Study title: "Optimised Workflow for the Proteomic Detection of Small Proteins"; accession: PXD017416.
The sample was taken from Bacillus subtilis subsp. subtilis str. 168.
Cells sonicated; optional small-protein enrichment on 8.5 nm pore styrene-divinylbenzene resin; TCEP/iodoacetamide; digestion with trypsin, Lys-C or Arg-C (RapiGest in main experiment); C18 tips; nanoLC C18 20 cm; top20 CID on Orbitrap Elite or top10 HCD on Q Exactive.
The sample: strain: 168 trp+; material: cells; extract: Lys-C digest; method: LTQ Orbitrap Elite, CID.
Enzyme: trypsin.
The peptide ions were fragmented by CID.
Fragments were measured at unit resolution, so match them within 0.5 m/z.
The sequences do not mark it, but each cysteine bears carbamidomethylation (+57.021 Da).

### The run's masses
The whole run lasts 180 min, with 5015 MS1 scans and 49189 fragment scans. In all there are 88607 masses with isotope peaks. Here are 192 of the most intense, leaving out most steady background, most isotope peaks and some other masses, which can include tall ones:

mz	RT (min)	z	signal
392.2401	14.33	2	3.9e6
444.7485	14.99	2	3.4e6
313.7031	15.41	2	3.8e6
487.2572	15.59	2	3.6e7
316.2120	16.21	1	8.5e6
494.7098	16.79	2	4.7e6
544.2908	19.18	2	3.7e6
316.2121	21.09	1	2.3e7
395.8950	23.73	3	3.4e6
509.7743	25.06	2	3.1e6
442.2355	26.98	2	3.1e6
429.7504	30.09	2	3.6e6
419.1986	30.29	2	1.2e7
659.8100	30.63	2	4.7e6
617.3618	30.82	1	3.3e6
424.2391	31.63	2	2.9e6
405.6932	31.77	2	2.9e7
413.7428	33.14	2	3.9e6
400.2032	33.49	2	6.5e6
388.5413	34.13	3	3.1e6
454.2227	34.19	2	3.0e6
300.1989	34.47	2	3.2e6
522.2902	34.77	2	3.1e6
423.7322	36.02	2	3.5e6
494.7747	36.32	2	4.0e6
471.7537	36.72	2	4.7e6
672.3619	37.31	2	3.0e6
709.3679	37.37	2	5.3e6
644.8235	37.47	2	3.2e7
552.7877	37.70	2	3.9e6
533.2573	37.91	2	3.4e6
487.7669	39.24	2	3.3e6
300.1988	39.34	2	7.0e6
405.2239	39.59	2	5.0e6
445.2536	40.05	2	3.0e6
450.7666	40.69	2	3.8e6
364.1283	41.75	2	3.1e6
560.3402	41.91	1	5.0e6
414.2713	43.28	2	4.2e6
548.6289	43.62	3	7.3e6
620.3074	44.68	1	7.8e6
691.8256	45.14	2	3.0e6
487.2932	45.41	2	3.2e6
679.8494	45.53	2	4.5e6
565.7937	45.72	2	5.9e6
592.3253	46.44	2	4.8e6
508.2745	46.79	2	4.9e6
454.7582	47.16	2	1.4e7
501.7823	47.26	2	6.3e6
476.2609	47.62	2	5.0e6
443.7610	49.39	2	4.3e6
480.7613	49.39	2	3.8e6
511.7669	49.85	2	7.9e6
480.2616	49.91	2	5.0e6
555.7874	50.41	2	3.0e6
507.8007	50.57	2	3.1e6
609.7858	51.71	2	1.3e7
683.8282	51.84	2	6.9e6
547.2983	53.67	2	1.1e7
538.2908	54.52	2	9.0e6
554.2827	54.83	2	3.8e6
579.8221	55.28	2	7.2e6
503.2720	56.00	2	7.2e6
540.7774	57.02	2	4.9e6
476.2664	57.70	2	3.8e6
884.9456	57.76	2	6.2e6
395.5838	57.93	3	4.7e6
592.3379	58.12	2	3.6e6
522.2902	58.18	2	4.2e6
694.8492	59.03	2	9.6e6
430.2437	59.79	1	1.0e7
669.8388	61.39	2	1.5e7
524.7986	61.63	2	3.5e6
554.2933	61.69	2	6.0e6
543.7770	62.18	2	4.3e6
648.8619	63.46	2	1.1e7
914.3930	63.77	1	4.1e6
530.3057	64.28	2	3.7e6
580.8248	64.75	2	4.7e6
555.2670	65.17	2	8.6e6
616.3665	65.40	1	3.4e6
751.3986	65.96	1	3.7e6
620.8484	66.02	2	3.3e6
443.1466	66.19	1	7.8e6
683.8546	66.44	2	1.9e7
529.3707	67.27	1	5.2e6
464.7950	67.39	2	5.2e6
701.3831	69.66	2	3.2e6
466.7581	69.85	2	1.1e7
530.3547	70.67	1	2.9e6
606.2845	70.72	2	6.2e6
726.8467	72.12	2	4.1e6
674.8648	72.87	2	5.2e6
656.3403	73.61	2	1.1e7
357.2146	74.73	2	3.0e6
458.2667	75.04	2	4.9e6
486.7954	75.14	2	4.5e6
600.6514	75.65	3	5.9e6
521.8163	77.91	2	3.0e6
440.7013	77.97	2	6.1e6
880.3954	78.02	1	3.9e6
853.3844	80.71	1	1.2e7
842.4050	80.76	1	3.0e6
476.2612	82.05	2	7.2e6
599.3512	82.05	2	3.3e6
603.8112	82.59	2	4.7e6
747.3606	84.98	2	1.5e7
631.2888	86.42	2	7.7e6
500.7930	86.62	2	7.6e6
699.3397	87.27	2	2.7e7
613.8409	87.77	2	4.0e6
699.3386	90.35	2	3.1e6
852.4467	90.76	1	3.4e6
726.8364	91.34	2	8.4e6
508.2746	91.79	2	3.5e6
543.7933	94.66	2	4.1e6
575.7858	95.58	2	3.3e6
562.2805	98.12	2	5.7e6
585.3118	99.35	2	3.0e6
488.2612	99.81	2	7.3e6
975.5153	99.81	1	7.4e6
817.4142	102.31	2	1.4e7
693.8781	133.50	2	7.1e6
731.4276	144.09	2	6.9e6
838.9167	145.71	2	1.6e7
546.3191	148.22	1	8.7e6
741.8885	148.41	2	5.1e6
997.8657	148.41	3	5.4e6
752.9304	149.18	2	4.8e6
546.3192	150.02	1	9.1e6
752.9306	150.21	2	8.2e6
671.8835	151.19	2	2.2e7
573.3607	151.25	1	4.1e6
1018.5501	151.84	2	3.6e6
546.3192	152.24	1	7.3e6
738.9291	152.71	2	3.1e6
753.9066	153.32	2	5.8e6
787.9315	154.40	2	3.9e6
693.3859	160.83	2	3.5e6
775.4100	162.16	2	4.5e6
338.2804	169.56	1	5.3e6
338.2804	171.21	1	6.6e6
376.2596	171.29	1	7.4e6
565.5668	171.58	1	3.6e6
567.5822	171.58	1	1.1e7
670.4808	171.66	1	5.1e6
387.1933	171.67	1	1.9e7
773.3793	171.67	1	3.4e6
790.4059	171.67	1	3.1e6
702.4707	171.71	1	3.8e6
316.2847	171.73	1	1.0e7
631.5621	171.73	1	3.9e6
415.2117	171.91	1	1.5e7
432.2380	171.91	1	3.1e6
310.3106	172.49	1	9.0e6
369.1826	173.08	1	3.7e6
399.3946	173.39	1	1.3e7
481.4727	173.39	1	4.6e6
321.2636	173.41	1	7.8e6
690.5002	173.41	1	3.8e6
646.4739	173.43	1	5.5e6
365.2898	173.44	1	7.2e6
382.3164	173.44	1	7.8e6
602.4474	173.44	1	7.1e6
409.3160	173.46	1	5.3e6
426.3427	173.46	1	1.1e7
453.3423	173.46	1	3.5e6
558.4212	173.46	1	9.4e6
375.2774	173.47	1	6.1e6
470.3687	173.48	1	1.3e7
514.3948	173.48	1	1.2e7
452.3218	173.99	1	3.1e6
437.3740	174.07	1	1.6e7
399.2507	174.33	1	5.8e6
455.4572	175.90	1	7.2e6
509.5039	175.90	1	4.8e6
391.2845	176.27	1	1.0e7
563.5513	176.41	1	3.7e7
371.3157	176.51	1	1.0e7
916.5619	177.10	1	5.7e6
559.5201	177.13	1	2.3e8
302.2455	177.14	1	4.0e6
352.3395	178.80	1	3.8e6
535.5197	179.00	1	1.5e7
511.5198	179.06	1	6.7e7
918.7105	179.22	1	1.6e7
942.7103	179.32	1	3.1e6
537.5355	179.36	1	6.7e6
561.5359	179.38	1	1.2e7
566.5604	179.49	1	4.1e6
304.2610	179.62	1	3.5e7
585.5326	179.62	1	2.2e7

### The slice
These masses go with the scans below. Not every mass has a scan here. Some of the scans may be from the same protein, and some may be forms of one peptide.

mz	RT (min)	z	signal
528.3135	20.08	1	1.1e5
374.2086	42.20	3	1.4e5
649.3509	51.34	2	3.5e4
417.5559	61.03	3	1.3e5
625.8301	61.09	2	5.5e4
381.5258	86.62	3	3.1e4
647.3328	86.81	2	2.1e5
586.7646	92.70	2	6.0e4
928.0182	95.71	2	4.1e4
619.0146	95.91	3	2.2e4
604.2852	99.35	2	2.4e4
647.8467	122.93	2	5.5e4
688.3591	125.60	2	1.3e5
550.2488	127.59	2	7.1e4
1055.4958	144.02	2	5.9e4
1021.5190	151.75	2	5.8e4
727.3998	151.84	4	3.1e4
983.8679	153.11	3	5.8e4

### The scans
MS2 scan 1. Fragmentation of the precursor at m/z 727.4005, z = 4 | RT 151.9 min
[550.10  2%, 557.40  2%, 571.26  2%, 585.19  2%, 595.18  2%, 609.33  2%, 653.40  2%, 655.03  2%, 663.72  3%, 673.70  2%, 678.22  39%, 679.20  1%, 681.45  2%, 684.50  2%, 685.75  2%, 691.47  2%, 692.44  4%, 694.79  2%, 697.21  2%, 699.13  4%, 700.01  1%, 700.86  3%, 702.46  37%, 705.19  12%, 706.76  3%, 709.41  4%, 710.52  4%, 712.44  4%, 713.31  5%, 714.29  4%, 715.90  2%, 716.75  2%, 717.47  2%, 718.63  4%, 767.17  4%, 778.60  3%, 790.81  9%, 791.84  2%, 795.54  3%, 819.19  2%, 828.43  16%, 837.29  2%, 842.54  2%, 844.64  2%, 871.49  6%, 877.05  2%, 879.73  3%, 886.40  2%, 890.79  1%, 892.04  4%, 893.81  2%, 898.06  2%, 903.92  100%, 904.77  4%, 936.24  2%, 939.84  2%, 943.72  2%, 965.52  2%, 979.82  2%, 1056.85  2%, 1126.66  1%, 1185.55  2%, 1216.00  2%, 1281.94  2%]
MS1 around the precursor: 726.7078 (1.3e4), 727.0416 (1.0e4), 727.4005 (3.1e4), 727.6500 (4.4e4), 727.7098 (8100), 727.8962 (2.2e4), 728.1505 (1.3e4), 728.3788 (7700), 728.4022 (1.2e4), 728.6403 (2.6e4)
Call: TPPELAADIMDRGIVLTGGGALLRNLDK (98%)
Source protein: Cell shape-determining protein MreB (mreB, Q01465)
Ions assigned: 903.92 = y26 3+, 828.43 = y24 3+, 705.19 = y14-H2O 2+ or y20 3+, 790.81 = b15 2+ or y23 3+, 871.49 = y7, 795.54 = b8, 684.50 = b13 2+, 877.05 = y17 2+

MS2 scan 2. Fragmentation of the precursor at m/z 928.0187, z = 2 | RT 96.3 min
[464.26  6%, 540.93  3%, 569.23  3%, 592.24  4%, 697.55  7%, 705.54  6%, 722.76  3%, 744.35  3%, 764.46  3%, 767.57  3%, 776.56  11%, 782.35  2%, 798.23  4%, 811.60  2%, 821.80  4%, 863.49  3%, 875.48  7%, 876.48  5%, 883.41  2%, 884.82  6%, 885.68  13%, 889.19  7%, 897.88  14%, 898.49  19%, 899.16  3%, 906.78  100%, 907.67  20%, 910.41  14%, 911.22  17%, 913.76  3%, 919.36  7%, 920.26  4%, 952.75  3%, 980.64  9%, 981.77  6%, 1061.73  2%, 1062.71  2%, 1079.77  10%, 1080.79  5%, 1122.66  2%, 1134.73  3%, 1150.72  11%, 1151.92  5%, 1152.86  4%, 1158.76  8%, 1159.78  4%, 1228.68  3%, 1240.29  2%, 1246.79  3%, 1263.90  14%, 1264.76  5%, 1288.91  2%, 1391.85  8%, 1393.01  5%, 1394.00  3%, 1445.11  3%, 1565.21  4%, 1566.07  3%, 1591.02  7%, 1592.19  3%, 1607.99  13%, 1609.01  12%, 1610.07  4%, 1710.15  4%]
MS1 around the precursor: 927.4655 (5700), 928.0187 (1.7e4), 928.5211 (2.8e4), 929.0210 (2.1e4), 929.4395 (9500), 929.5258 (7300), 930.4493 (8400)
Call: (carb)-GIVVREPSVVALQTDTK (80%) / other (20%)
Source protein: Cell shape-determining protein MreB (mreB, Q01465), if the peptide is right
Ions assigned: 1263.90 = b12, 1607.99 = b15, 1609.01 = b15 isotope, 1150.72 = b11, 776.56 = y7 or b7-H2O, 1079.77 = b10, 980.64 = b9, 1158.76 = y11, 1391.85 = b13, 1591.02 = b15-NH3, 697.55 = b6, 705.54 = y6, 464.26 = y4, 981.77 = b9 isotope, 1393.01 = b13 isotope, 1080.79 = b10 isotope, 1264.76 = b12 isotope, 1159.78 = y11 isotope, 1592.19 = b15-NH3 isotope, 952.75 = a9, 863.49 = b8-H2O, 1246.79 = b12-NH3, 1062.71 = b10-NH3

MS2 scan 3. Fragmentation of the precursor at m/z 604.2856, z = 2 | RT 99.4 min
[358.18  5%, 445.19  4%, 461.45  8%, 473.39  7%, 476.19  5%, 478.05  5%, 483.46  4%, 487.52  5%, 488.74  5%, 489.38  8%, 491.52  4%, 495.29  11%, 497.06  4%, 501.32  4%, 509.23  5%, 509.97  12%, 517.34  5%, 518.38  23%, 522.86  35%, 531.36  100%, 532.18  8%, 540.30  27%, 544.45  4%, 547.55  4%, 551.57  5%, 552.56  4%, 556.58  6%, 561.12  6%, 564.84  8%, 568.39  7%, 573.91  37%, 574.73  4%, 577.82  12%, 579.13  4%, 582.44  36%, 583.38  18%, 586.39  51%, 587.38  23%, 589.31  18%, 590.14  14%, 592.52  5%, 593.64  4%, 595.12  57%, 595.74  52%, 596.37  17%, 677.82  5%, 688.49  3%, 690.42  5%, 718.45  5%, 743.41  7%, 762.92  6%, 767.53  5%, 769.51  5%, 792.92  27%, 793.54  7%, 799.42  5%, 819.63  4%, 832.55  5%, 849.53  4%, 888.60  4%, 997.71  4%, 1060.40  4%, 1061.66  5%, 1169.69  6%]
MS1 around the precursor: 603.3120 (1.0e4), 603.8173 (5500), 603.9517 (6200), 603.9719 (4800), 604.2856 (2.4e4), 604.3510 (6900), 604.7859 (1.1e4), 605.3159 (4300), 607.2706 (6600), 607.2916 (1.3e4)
Call: no reliable match

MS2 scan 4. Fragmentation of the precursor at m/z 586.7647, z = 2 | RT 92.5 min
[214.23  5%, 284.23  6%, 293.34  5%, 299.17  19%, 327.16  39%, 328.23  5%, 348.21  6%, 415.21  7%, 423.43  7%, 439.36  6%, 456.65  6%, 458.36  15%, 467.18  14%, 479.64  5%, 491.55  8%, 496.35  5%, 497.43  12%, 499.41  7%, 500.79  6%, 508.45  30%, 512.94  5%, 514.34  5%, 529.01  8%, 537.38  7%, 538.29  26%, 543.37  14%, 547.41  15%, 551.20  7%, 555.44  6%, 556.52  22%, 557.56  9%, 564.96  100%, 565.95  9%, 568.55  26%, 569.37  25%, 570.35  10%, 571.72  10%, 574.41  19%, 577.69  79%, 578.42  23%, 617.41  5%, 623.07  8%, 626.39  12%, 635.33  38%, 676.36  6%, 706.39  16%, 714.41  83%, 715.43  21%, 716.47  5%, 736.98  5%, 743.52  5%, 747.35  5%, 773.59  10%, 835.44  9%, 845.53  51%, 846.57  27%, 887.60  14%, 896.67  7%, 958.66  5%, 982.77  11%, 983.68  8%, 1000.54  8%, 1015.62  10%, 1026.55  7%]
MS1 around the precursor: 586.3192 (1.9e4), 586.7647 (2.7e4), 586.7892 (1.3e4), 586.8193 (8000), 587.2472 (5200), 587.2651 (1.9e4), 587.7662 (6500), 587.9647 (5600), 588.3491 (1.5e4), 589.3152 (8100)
Call: (carb)-FFEAGSDQTK (85%) / other (15%)
Source protein: Valine--tRNA ligase (valS, Q05873)
Ions assigned: 577.69 = prec-H2O 2+, 635.33 = y6, 538.29 = b4, 706.39 = y7, 467.18 = b3, 835.44 = y8, 1026.55 = b9, 439.36 = a3, 617.41 = y6-H2O

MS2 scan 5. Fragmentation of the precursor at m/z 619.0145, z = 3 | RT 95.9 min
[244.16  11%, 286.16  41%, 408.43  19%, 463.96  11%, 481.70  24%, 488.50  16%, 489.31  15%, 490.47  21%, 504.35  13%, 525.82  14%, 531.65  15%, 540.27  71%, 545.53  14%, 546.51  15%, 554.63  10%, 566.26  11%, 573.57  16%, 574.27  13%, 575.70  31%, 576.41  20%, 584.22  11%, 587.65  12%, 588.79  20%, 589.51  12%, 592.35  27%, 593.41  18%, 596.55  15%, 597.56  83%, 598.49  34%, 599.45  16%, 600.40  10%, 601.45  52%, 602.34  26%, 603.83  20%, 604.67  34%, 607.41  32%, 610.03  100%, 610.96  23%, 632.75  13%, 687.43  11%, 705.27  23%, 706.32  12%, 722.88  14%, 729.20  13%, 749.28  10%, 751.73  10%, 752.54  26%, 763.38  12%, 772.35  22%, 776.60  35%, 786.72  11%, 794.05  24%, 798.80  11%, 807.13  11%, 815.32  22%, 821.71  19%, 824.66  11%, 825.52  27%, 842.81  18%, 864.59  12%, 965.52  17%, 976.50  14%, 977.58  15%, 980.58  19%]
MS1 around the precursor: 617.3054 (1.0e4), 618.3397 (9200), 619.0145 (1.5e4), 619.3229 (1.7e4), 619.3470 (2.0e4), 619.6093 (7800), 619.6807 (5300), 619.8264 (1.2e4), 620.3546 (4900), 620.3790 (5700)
Call: (carb)-GIVVREPSVVALQTDTK (55%) / other (45%)
Source protein: Cell shape-determining protein MreB (mreB, Q01465), if the peptide is right
Ions assigned: 540.27 = b10 2+, 776.60 = y7, 575.70 = b11 2+, 592.35 = y5, 705.27 = y6, 821.71 = y15 2+, 980.58 = b9, 574.27 = y5-H2O, 706.32 = y6 isotope, 687.43 = y6-H2O or b13-H2O 2+

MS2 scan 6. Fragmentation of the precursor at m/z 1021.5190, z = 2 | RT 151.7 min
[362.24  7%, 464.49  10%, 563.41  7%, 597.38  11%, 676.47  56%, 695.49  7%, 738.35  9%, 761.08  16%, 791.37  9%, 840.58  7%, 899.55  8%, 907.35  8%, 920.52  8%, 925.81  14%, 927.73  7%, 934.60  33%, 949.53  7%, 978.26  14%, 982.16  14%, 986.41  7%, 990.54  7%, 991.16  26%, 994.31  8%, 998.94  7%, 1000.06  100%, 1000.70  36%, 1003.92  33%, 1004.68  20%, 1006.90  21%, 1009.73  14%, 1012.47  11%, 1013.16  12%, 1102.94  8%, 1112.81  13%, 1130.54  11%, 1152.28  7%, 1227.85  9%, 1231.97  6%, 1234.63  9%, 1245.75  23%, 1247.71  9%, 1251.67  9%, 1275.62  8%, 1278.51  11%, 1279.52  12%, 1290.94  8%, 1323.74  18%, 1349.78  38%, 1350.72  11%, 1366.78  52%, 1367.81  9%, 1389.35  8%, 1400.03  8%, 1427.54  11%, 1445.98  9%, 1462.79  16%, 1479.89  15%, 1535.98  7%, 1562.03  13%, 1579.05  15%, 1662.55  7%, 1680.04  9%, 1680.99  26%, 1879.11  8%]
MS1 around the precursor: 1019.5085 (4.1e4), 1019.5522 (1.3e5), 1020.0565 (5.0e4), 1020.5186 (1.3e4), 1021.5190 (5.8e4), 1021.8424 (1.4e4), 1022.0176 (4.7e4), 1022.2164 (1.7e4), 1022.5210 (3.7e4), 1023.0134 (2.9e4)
Call: (carb)-MPVLIAEDPLDCVAIGTGK (40%) / other (60%)
Source protein: Cell shape-determining protein MreB (mreB, Q01465), if the peptide is right
Ions assigned: 934.60 = y18 2+, 1680.99 = b15, 1245.75 = y12, 1009.73 = b9, 925.81 = y18-H2O 2+, 1012.47 = prec-H2O 2+, 1130.54 = y11, 597.38 = b5, 1445.98 = y14, 920.52 = y9, 362.24 = y4

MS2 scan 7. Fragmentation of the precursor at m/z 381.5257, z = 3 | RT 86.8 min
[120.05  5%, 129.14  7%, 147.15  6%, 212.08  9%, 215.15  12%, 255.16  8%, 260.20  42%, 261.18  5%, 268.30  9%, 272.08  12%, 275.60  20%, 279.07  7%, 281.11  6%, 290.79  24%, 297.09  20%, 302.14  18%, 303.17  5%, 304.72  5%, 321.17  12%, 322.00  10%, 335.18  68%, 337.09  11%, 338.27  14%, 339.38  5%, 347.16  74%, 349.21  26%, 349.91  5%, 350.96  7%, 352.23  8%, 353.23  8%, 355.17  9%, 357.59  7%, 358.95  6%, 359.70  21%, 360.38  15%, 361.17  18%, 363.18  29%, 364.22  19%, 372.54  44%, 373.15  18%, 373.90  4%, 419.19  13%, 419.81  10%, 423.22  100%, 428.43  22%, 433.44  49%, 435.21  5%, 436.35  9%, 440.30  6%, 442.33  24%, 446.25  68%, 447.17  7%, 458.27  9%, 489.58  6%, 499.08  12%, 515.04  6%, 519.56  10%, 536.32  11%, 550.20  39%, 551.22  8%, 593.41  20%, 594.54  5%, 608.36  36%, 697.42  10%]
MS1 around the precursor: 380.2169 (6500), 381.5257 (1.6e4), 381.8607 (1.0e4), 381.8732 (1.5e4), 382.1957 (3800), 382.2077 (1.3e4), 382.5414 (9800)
Call: DRYDFWLK (99%)
Source protein: Valine--tRNA ligase (valS, Q05873)
Ions assigned: 446.25 = y3, 433.44 = b6-H2O 2+, 260.20 = y2, 550.20 = b4, 349.21 = b5 2+, 442.33 = b6 2+, 275.60 = b4 2+, 593.41 = y4, 297.09 = y4 2+, 499.08 = b7 2+, 272.08 = b2, 697.42 = b5, 436.35 = y6 2+, 355.17 = y5 2+, 255.16 = b2-NH3, 551.22 = b4 isotope, 447.17 = y3 isotope, 129.14 = y1-H2O, 147.15 = y1, 435.21 = b3, 120.05 = F immonium, 594.54 = y4 isotope

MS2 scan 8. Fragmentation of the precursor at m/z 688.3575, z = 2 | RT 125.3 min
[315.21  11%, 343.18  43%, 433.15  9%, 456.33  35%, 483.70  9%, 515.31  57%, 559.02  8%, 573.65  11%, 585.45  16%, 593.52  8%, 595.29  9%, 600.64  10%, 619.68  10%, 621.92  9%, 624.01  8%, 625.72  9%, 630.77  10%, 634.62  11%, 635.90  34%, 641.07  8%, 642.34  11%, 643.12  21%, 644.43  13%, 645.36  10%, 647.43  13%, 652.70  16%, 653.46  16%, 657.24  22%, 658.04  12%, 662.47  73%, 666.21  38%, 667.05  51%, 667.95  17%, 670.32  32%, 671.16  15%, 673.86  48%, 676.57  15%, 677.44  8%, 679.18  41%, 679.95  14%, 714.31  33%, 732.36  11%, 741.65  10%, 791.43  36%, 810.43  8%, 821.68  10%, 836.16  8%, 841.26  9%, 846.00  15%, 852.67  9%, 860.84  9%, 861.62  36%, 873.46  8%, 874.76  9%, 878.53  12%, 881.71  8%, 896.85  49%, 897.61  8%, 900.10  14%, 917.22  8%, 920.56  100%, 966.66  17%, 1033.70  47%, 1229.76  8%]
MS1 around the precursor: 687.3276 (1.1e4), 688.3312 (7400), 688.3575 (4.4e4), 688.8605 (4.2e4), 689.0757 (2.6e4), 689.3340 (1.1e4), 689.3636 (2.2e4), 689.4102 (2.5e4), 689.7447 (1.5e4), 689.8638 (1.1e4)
Call: (carb)-GEIIEEFPASLK (85%) / other (15%)
Source protein: Adenylosuccinate synthetase (purA, P29726)
Ions assigned: 920.56 = y8, 662.47 = y6, 515.31 = y5, 1033.70 = y9, 343.18 = b3, 679.18 = prec-H2O 2+, 861.62 = b7, 791.43 = y7, 456.33 = b4, 714.31 = b6, 585.45 = b5, 644.43 = y6-H2O, 315.21 = a3, 1229.76 = b11

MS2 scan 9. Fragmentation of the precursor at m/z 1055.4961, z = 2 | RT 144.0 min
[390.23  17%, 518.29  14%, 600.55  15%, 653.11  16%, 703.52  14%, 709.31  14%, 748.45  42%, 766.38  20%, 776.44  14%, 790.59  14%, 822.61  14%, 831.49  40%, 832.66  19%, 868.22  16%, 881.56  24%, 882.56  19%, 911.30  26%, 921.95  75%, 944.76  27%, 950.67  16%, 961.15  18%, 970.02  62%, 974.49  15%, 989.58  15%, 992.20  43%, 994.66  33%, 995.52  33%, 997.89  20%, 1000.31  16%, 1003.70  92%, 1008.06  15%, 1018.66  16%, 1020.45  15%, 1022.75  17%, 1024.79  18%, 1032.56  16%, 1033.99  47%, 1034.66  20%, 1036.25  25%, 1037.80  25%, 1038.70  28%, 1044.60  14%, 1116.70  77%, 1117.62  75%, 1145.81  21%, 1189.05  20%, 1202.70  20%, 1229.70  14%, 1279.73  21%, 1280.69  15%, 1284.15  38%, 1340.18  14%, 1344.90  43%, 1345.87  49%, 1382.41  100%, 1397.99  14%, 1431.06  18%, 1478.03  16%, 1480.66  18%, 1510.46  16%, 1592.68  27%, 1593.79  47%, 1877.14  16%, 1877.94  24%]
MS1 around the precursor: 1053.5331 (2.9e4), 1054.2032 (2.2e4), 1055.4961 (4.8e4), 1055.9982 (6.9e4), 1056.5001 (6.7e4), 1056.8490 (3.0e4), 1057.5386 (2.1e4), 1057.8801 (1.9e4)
Call: (carb)-EYDDSIDLGDIEALQGVSK (85%) / other (15%)
Source protein: Zinc-dependent sulfurtransferase SufU (sufU, O32163)
Ions assigned: 1116.70 = y11, 1344.90 = y13, 748.45 = b6-H2O, 831.49 = y8, 994.66 = b8, 1592.68 = b14, 944.76 = y9, 881.56 = b7, 1279.73 = b11, 766.38 = b6, 832.66 = y8 isotope, 390.23 = y4, 1877.14 = b17, 1280.69 = b11 isotope, 1229.70 = y12, 518.29 = y5

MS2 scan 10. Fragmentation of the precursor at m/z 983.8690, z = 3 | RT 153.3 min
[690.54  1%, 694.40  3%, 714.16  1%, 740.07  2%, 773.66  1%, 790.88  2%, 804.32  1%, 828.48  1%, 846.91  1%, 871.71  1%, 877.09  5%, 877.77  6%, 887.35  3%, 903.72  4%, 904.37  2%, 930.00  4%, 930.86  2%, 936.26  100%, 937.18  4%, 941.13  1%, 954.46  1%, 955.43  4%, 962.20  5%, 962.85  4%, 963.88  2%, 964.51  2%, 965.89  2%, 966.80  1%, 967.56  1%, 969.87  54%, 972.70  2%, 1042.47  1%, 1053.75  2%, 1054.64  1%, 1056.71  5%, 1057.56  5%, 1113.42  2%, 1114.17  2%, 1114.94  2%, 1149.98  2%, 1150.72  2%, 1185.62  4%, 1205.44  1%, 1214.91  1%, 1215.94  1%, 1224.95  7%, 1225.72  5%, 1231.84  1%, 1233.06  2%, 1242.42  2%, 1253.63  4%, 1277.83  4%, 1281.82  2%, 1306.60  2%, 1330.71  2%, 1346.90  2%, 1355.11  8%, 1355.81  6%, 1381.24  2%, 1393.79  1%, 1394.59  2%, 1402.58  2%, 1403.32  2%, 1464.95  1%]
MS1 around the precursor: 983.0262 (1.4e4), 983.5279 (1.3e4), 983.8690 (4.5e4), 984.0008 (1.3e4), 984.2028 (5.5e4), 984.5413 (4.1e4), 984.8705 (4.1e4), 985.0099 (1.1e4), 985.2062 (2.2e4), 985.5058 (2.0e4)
Call: (carb)-TPPELAADIMDRGIVLTGGGALLRNLDK (35%) / other (65%)
Source protein: Cell shape-determining protein MreB (mreB, Q01465), if the peptide is right
Ions assigned: 936.26 = y27 3+, 1355.11 = y26 2+, 877.09 = y17 2+, 1149.98 = y22 2+

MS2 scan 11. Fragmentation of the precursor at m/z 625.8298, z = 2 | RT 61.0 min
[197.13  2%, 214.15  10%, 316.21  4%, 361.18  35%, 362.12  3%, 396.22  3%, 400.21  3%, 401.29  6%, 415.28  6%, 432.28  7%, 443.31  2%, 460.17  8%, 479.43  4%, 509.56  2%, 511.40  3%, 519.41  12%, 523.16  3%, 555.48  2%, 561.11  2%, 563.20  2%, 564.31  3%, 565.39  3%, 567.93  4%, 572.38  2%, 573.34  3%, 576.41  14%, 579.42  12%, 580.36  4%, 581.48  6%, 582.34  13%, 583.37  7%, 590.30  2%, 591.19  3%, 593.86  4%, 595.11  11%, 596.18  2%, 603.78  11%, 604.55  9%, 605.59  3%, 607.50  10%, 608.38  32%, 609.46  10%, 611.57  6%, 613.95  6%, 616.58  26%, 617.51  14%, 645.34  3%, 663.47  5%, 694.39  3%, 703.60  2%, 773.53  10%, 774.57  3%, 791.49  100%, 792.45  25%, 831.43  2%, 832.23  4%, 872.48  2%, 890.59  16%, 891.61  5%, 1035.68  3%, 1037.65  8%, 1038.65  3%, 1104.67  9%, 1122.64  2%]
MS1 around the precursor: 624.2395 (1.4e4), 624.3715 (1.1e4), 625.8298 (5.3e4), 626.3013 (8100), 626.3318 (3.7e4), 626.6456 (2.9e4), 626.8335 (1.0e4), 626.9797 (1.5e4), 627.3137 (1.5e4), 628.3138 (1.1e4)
Call: VNFVPDRFEK (99%)
Source protein: Valine--tRNA ligase (valS, Q05873)
Ions assigned: 791.49 = y6, 361.18 = b3, 792.45 = y6 isotope, 890.59 = y7, 576.41 = y9 2+, 519.41 = y8 2+, 579.42 = y4, 214.15 = b2, 773.53 = y6-H2O, 1104.67 = b9, 1037.65 = y8, 432.28 = a4, 891.61 = y7 isotope, 580.36 = y4 isotope, 362.12 = b3 isotope, 774.57 = y6-H2O isotope, 1038.65 = y8 isotope, 694.39 = y5, 443.31 = b4-NH3, 197.13 = b2-NH3, 872.48 = y7-H2O

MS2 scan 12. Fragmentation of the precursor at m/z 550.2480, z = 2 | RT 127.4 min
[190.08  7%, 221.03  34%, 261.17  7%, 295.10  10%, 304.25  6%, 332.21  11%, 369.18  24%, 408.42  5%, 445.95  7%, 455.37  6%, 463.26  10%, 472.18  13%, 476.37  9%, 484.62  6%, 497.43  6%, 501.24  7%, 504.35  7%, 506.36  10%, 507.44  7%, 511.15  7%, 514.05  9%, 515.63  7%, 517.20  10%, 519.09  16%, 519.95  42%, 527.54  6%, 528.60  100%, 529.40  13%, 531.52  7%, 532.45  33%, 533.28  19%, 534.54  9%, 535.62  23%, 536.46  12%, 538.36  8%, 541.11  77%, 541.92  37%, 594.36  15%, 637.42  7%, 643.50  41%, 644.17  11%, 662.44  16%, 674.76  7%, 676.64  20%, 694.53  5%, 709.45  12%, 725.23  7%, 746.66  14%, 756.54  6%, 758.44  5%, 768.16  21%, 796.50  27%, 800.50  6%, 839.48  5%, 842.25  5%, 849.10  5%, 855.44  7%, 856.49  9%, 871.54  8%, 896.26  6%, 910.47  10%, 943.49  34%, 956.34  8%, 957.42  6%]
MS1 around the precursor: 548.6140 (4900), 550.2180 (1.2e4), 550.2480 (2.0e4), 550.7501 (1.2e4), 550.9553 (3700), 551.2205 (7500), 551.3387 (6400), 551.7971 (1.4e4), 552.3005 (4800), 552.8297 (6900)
Call: (carb)-IFSDMMQGK (85%) / other (15%)
Source protein: Zinc-dependent sulfurtransferase SufU (sufU, O32163)
Ions assigned: 541.11 = prec-H2O 2+, 943.49 = y8, 796.50 = y7, 594.36 = y5, 472.18 = y8 2+, 709.45 = y6, 332.21 = y3, 463.26 = y4, 506.36 = b4, 637.42 = b5, 304.25 = b2, 896.26 = b7

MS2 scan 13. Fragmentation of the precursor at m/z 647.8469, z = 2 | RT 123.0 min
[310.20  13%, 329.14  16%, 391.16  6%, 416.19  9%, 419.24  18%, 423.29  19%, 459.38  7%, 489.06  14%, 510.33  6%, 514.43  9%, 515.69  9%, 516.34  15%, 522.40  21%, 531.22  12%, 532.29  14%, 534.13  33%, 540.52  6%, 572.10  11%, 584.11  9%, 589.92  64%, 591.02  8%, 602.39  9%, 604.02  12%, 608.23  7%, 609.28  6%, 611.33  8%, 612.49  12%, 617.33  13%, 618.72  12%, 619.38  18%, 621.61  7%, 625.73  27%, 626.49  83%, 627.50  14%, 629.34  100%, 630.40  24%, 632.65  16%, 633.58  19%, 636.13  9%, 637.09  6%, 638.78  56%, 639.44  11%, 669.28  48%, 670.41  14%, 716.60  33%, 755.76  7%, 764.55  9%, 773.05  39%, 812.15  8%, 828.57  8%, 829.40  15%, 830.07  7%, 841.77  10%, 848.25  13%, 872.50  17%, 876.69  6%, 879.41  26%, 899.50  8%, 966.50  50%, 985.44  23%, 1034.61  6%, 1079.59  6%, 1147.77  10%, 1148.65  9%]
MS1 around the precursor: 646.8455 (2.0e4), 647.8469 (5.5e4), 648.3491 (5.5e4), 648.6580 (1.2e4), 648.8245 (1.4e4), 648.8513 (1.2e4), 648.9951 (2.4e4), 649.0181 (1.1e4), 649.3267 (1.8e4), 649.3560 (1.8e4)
Call: (carb)-TALSDIEVIYK (85%) / other (15%)
Source protein: Valine--tRNA ligase (valS, Q05873)
Ions assigned: 638.78 = prec-H2O 2+, 966.50 = y8, 879.41 = y7, 985.44 = b9, 522.40 = y4, 423.29 = y3, 872.50 = b8, 329.14 = b3, 310.20 = y2, 531.22 = b5, 764.55 = y6, 416.19 = b4, 1079.59 = y9, 540.52 = y9 2+

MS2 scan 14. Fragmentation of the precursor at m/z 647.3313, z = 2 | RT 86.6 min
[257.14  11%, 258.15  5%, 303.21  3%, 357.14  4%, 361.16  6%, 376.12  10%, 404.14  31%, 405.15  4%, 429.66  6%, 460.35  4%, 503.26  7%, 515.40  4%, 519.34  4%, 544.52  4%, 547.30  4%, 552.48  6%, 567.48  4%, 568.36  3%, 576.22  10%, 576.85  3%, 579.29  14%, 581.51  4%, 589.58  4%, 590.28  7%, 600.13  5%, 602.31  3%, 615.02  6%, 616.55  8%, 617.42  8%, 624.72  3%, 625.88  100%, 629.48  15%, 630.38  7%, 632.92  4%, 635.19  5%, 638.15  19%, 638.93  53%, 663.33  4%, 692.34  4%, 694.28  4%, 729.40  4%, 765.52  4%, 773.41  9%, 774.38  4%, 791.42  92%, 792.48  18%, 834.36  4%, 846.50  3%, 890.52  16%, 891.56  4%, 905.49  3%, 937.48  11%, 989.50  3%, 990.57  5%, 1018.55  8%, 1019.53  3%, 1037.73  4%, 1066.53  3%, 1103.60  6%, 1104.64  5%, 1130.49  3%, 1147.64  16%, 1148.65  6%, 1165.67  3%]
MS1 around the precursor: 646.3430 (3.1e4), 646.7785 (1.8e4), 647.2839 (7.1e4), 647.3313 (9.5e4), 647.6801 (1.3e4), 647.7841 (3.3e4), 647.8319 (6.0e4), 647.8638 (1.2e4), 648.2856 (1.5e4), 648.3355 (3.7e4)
Relative to scan 11, this peptide measures about 43.00 Da heavier. Recurring here: that scan's y4, y5, y6, y7, y8 2+ and y9 2+. Shifted by that mass: that scan's b2 to 257.14, b3 to 404.14, b9 to 1147.64.
Call: (carb)-VNFVPDRFEK (90%)
Source protein: Valine--tRNA ligase (valS, Q05873)
Ions assigned: 791.42 = y6, 404.14 = b3, 638.15 = prec-H2O 2+, 792.48 = y6 isotope, 890.52 = y7, 1147.64 = b9, 579.29 = y4, 257.14 = b2, 376.12 = a3, 576.22 = y9 2+, 773.41 = y6-H2O, 1018.55 = b8, 503.26 = b4, 1148.65 = b9 isotope, 990.57 = a8, 519.34 = y8 2+, 891.56 = y7 isotope, 694.28 = y5, 1130.49 = b9-NH3

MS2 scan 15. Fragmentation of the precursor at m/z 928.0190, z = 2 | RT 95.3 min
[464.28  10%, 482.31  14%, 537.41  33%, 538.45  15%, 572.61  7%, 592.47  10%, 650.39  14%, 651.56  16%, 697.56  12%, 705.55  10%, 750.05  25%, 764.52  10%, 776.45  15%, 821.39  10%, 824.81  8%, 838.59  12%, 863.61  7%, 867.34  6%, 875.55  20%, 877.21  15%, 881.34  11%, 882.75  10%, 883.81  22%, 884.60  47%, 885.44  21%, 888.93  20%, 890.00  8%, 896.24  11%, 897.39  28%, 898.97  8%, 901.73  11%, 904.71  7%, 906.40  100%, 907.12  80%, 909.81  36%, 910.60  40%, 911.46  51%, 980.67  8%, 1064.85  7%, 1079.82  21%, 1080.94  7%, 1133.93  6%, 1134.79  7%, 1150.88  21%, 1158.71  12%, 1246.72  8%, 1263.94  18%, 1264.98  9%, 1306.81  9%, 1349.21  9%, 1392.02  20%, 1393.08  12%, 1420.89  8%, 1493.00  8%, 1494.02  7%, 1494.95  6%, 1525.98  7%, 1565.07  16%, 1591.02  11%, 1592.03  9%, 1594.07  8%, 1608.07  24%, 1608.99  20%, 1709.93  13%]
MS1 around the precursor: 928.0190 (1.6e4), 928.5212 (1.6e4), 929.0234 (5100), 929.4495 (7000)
Call: (carb)-GIVVREPSVVALQTDTK (55%) / other (45%)
Source protein: Cell shape-determining protein MreB (mreB, Q01465), if the peptide is right
Ions assigned: 1608.07 = b15, 1079.82 = b10, 1150.88 = b11, 1392.02 = b13, 875.55 = y8, 1608.99 = b15 isotope, 1263.94 = b12, 776.45 = y7, 697.56 = b6, 1393.08 = b13 isotope, 1158.71 = y11, 1591.02 = b15-NH3, 592.47 = y5, 705.55 = y6, 464.28 = y4, 1264.98 = b12 isotope, 1592.03 = b15-NH3 isotope, 1493.00 = b14, 980.67 = b9, 1494.02 = b14 isotope, 863.61 = b8-H2O, 1080.94 = b10 isotope, 1525.98 = y14-NH3, 1133.93 = b11-NH3

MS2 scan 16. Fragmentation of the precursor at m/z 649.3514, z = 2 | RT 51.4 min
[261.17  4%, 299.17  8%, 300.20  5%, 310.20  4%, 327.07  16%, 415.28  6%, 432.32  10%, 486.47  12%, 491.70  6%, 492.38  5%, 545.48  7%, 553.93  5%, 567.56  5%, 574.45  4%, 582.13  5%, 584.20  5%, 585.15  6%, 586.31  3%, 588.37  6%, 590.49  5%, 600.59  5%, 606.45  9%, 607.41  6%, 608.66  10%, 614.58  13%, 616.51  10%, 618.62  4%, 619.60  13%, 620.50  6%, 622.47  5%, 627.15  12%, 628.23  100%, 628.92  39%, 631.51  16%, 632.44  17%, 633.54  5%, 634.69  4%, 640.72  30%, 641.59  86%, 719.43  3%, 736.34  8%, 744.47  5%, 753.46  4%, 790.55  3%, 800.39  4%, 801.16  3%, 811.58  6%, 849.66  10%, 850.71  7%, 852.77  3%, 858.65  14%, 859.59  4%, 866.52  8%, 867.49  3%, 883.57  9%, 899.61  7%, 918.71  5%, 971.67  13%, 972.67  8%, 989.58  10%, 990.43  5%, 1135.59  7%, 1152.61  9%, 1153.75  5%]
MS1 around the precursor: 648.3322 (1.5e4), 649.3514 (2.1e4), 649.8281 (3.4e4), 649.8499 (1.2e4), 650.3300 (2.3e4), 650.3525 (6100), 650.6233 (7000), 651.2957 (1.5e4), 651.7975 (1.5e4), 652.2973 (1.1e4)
Call: YYINQAIK(carb)NK (75%) / YYINQAIKNK(carb) (10%)
Too few site-determining ions to place the modification firmly.
Source protein: Cell shape-determining protein MreB (mreB, Q01465)
Ions assigned, taking the likeliest candidate: 640.72 = prec-H2O 2+, 327.07 = b2, 858.65 = y7, 971.67 = y8, 486.47 = y8 2+, 616.51 = y5, 432.32 = y3, 972.67 = y8 isotope, 299.17 = a2, 736.34 = b6-NH3, 866.52 = b7, 545.48 = y4, 415.28 = y3-NH3, 744.47 = y6, 859.59 = y7 isotope, 753.46 = b6, 261.17 = y2, 867.49 = b7 isotope

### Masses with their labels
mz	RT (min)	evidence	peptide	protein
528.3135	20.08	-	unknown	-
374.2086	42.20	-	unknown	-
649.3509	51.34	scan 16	YYINQAIK(carb)NK (site uncertain)	mreB
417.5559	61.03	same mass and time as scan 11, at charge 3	VNFVPDRFEK	valS
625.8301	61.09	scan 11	VNFVPDRFEK	valS
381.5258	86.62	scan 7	DRYDFWLK	valS
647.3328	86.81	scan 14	(carb)-VNFVPDRFEK	valS
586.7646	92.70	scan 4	(carb)-FFEAGSDQTK	valS
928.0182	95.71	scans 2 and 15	(carb)-GIVVREPSVVALQTDTK (uncertain)	mreB, if the peptide is right
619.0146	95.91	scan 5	(carb)-GIVVREPSVVALQTDTK (uncertain)	mreB, if the peptide is right
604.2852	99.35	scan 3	unknown	-
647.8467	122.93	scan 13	(carb)-TALSDIEVIYK	valS
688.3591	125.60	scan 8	(carb)-GEIIEEFPASLK	purA
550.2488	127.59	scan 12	(carb)-IFSDMMQGK	sufU
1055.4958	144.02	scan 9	(carb)-EYDDSIDLGDIEALQGVSK	sufU
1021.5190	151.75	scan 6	(carb)-MPVLIAEDPLDCVAIGTGK (only a guess)	mreB, if the peptide is right
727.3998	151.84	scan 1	TPPELAADIMDRGIVLTGGGALLRNLDK	mreB
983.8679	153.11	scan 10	(carb)-TPPELAADIMDRGIVLTGGGALLRNLDK (only a guess)	mreB, if the peptide is right

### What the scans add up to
- Scans 1 and 16: 2 peptides of Cell shape-determining protein MreB (mreB, Q01465). These scans cover residues 85-94 and 271-298 of its 337 residues. Scans 2, 5, 6, 10 and 15 may belong here too.
- Scans 4, 7, 11, 13 and 14: 4 peptides of Valine--tRNA ligase (valS, Q05873). These scans cover residues 20-27, 30-39, 187-197 and 385-394 of its 880 residues.
- Scans 9 and 12: 2 peptides of Zinc-dependent sulfurtransferase SufU (sufU, O32163). These scans cover residues 94-121 of its 147 residues.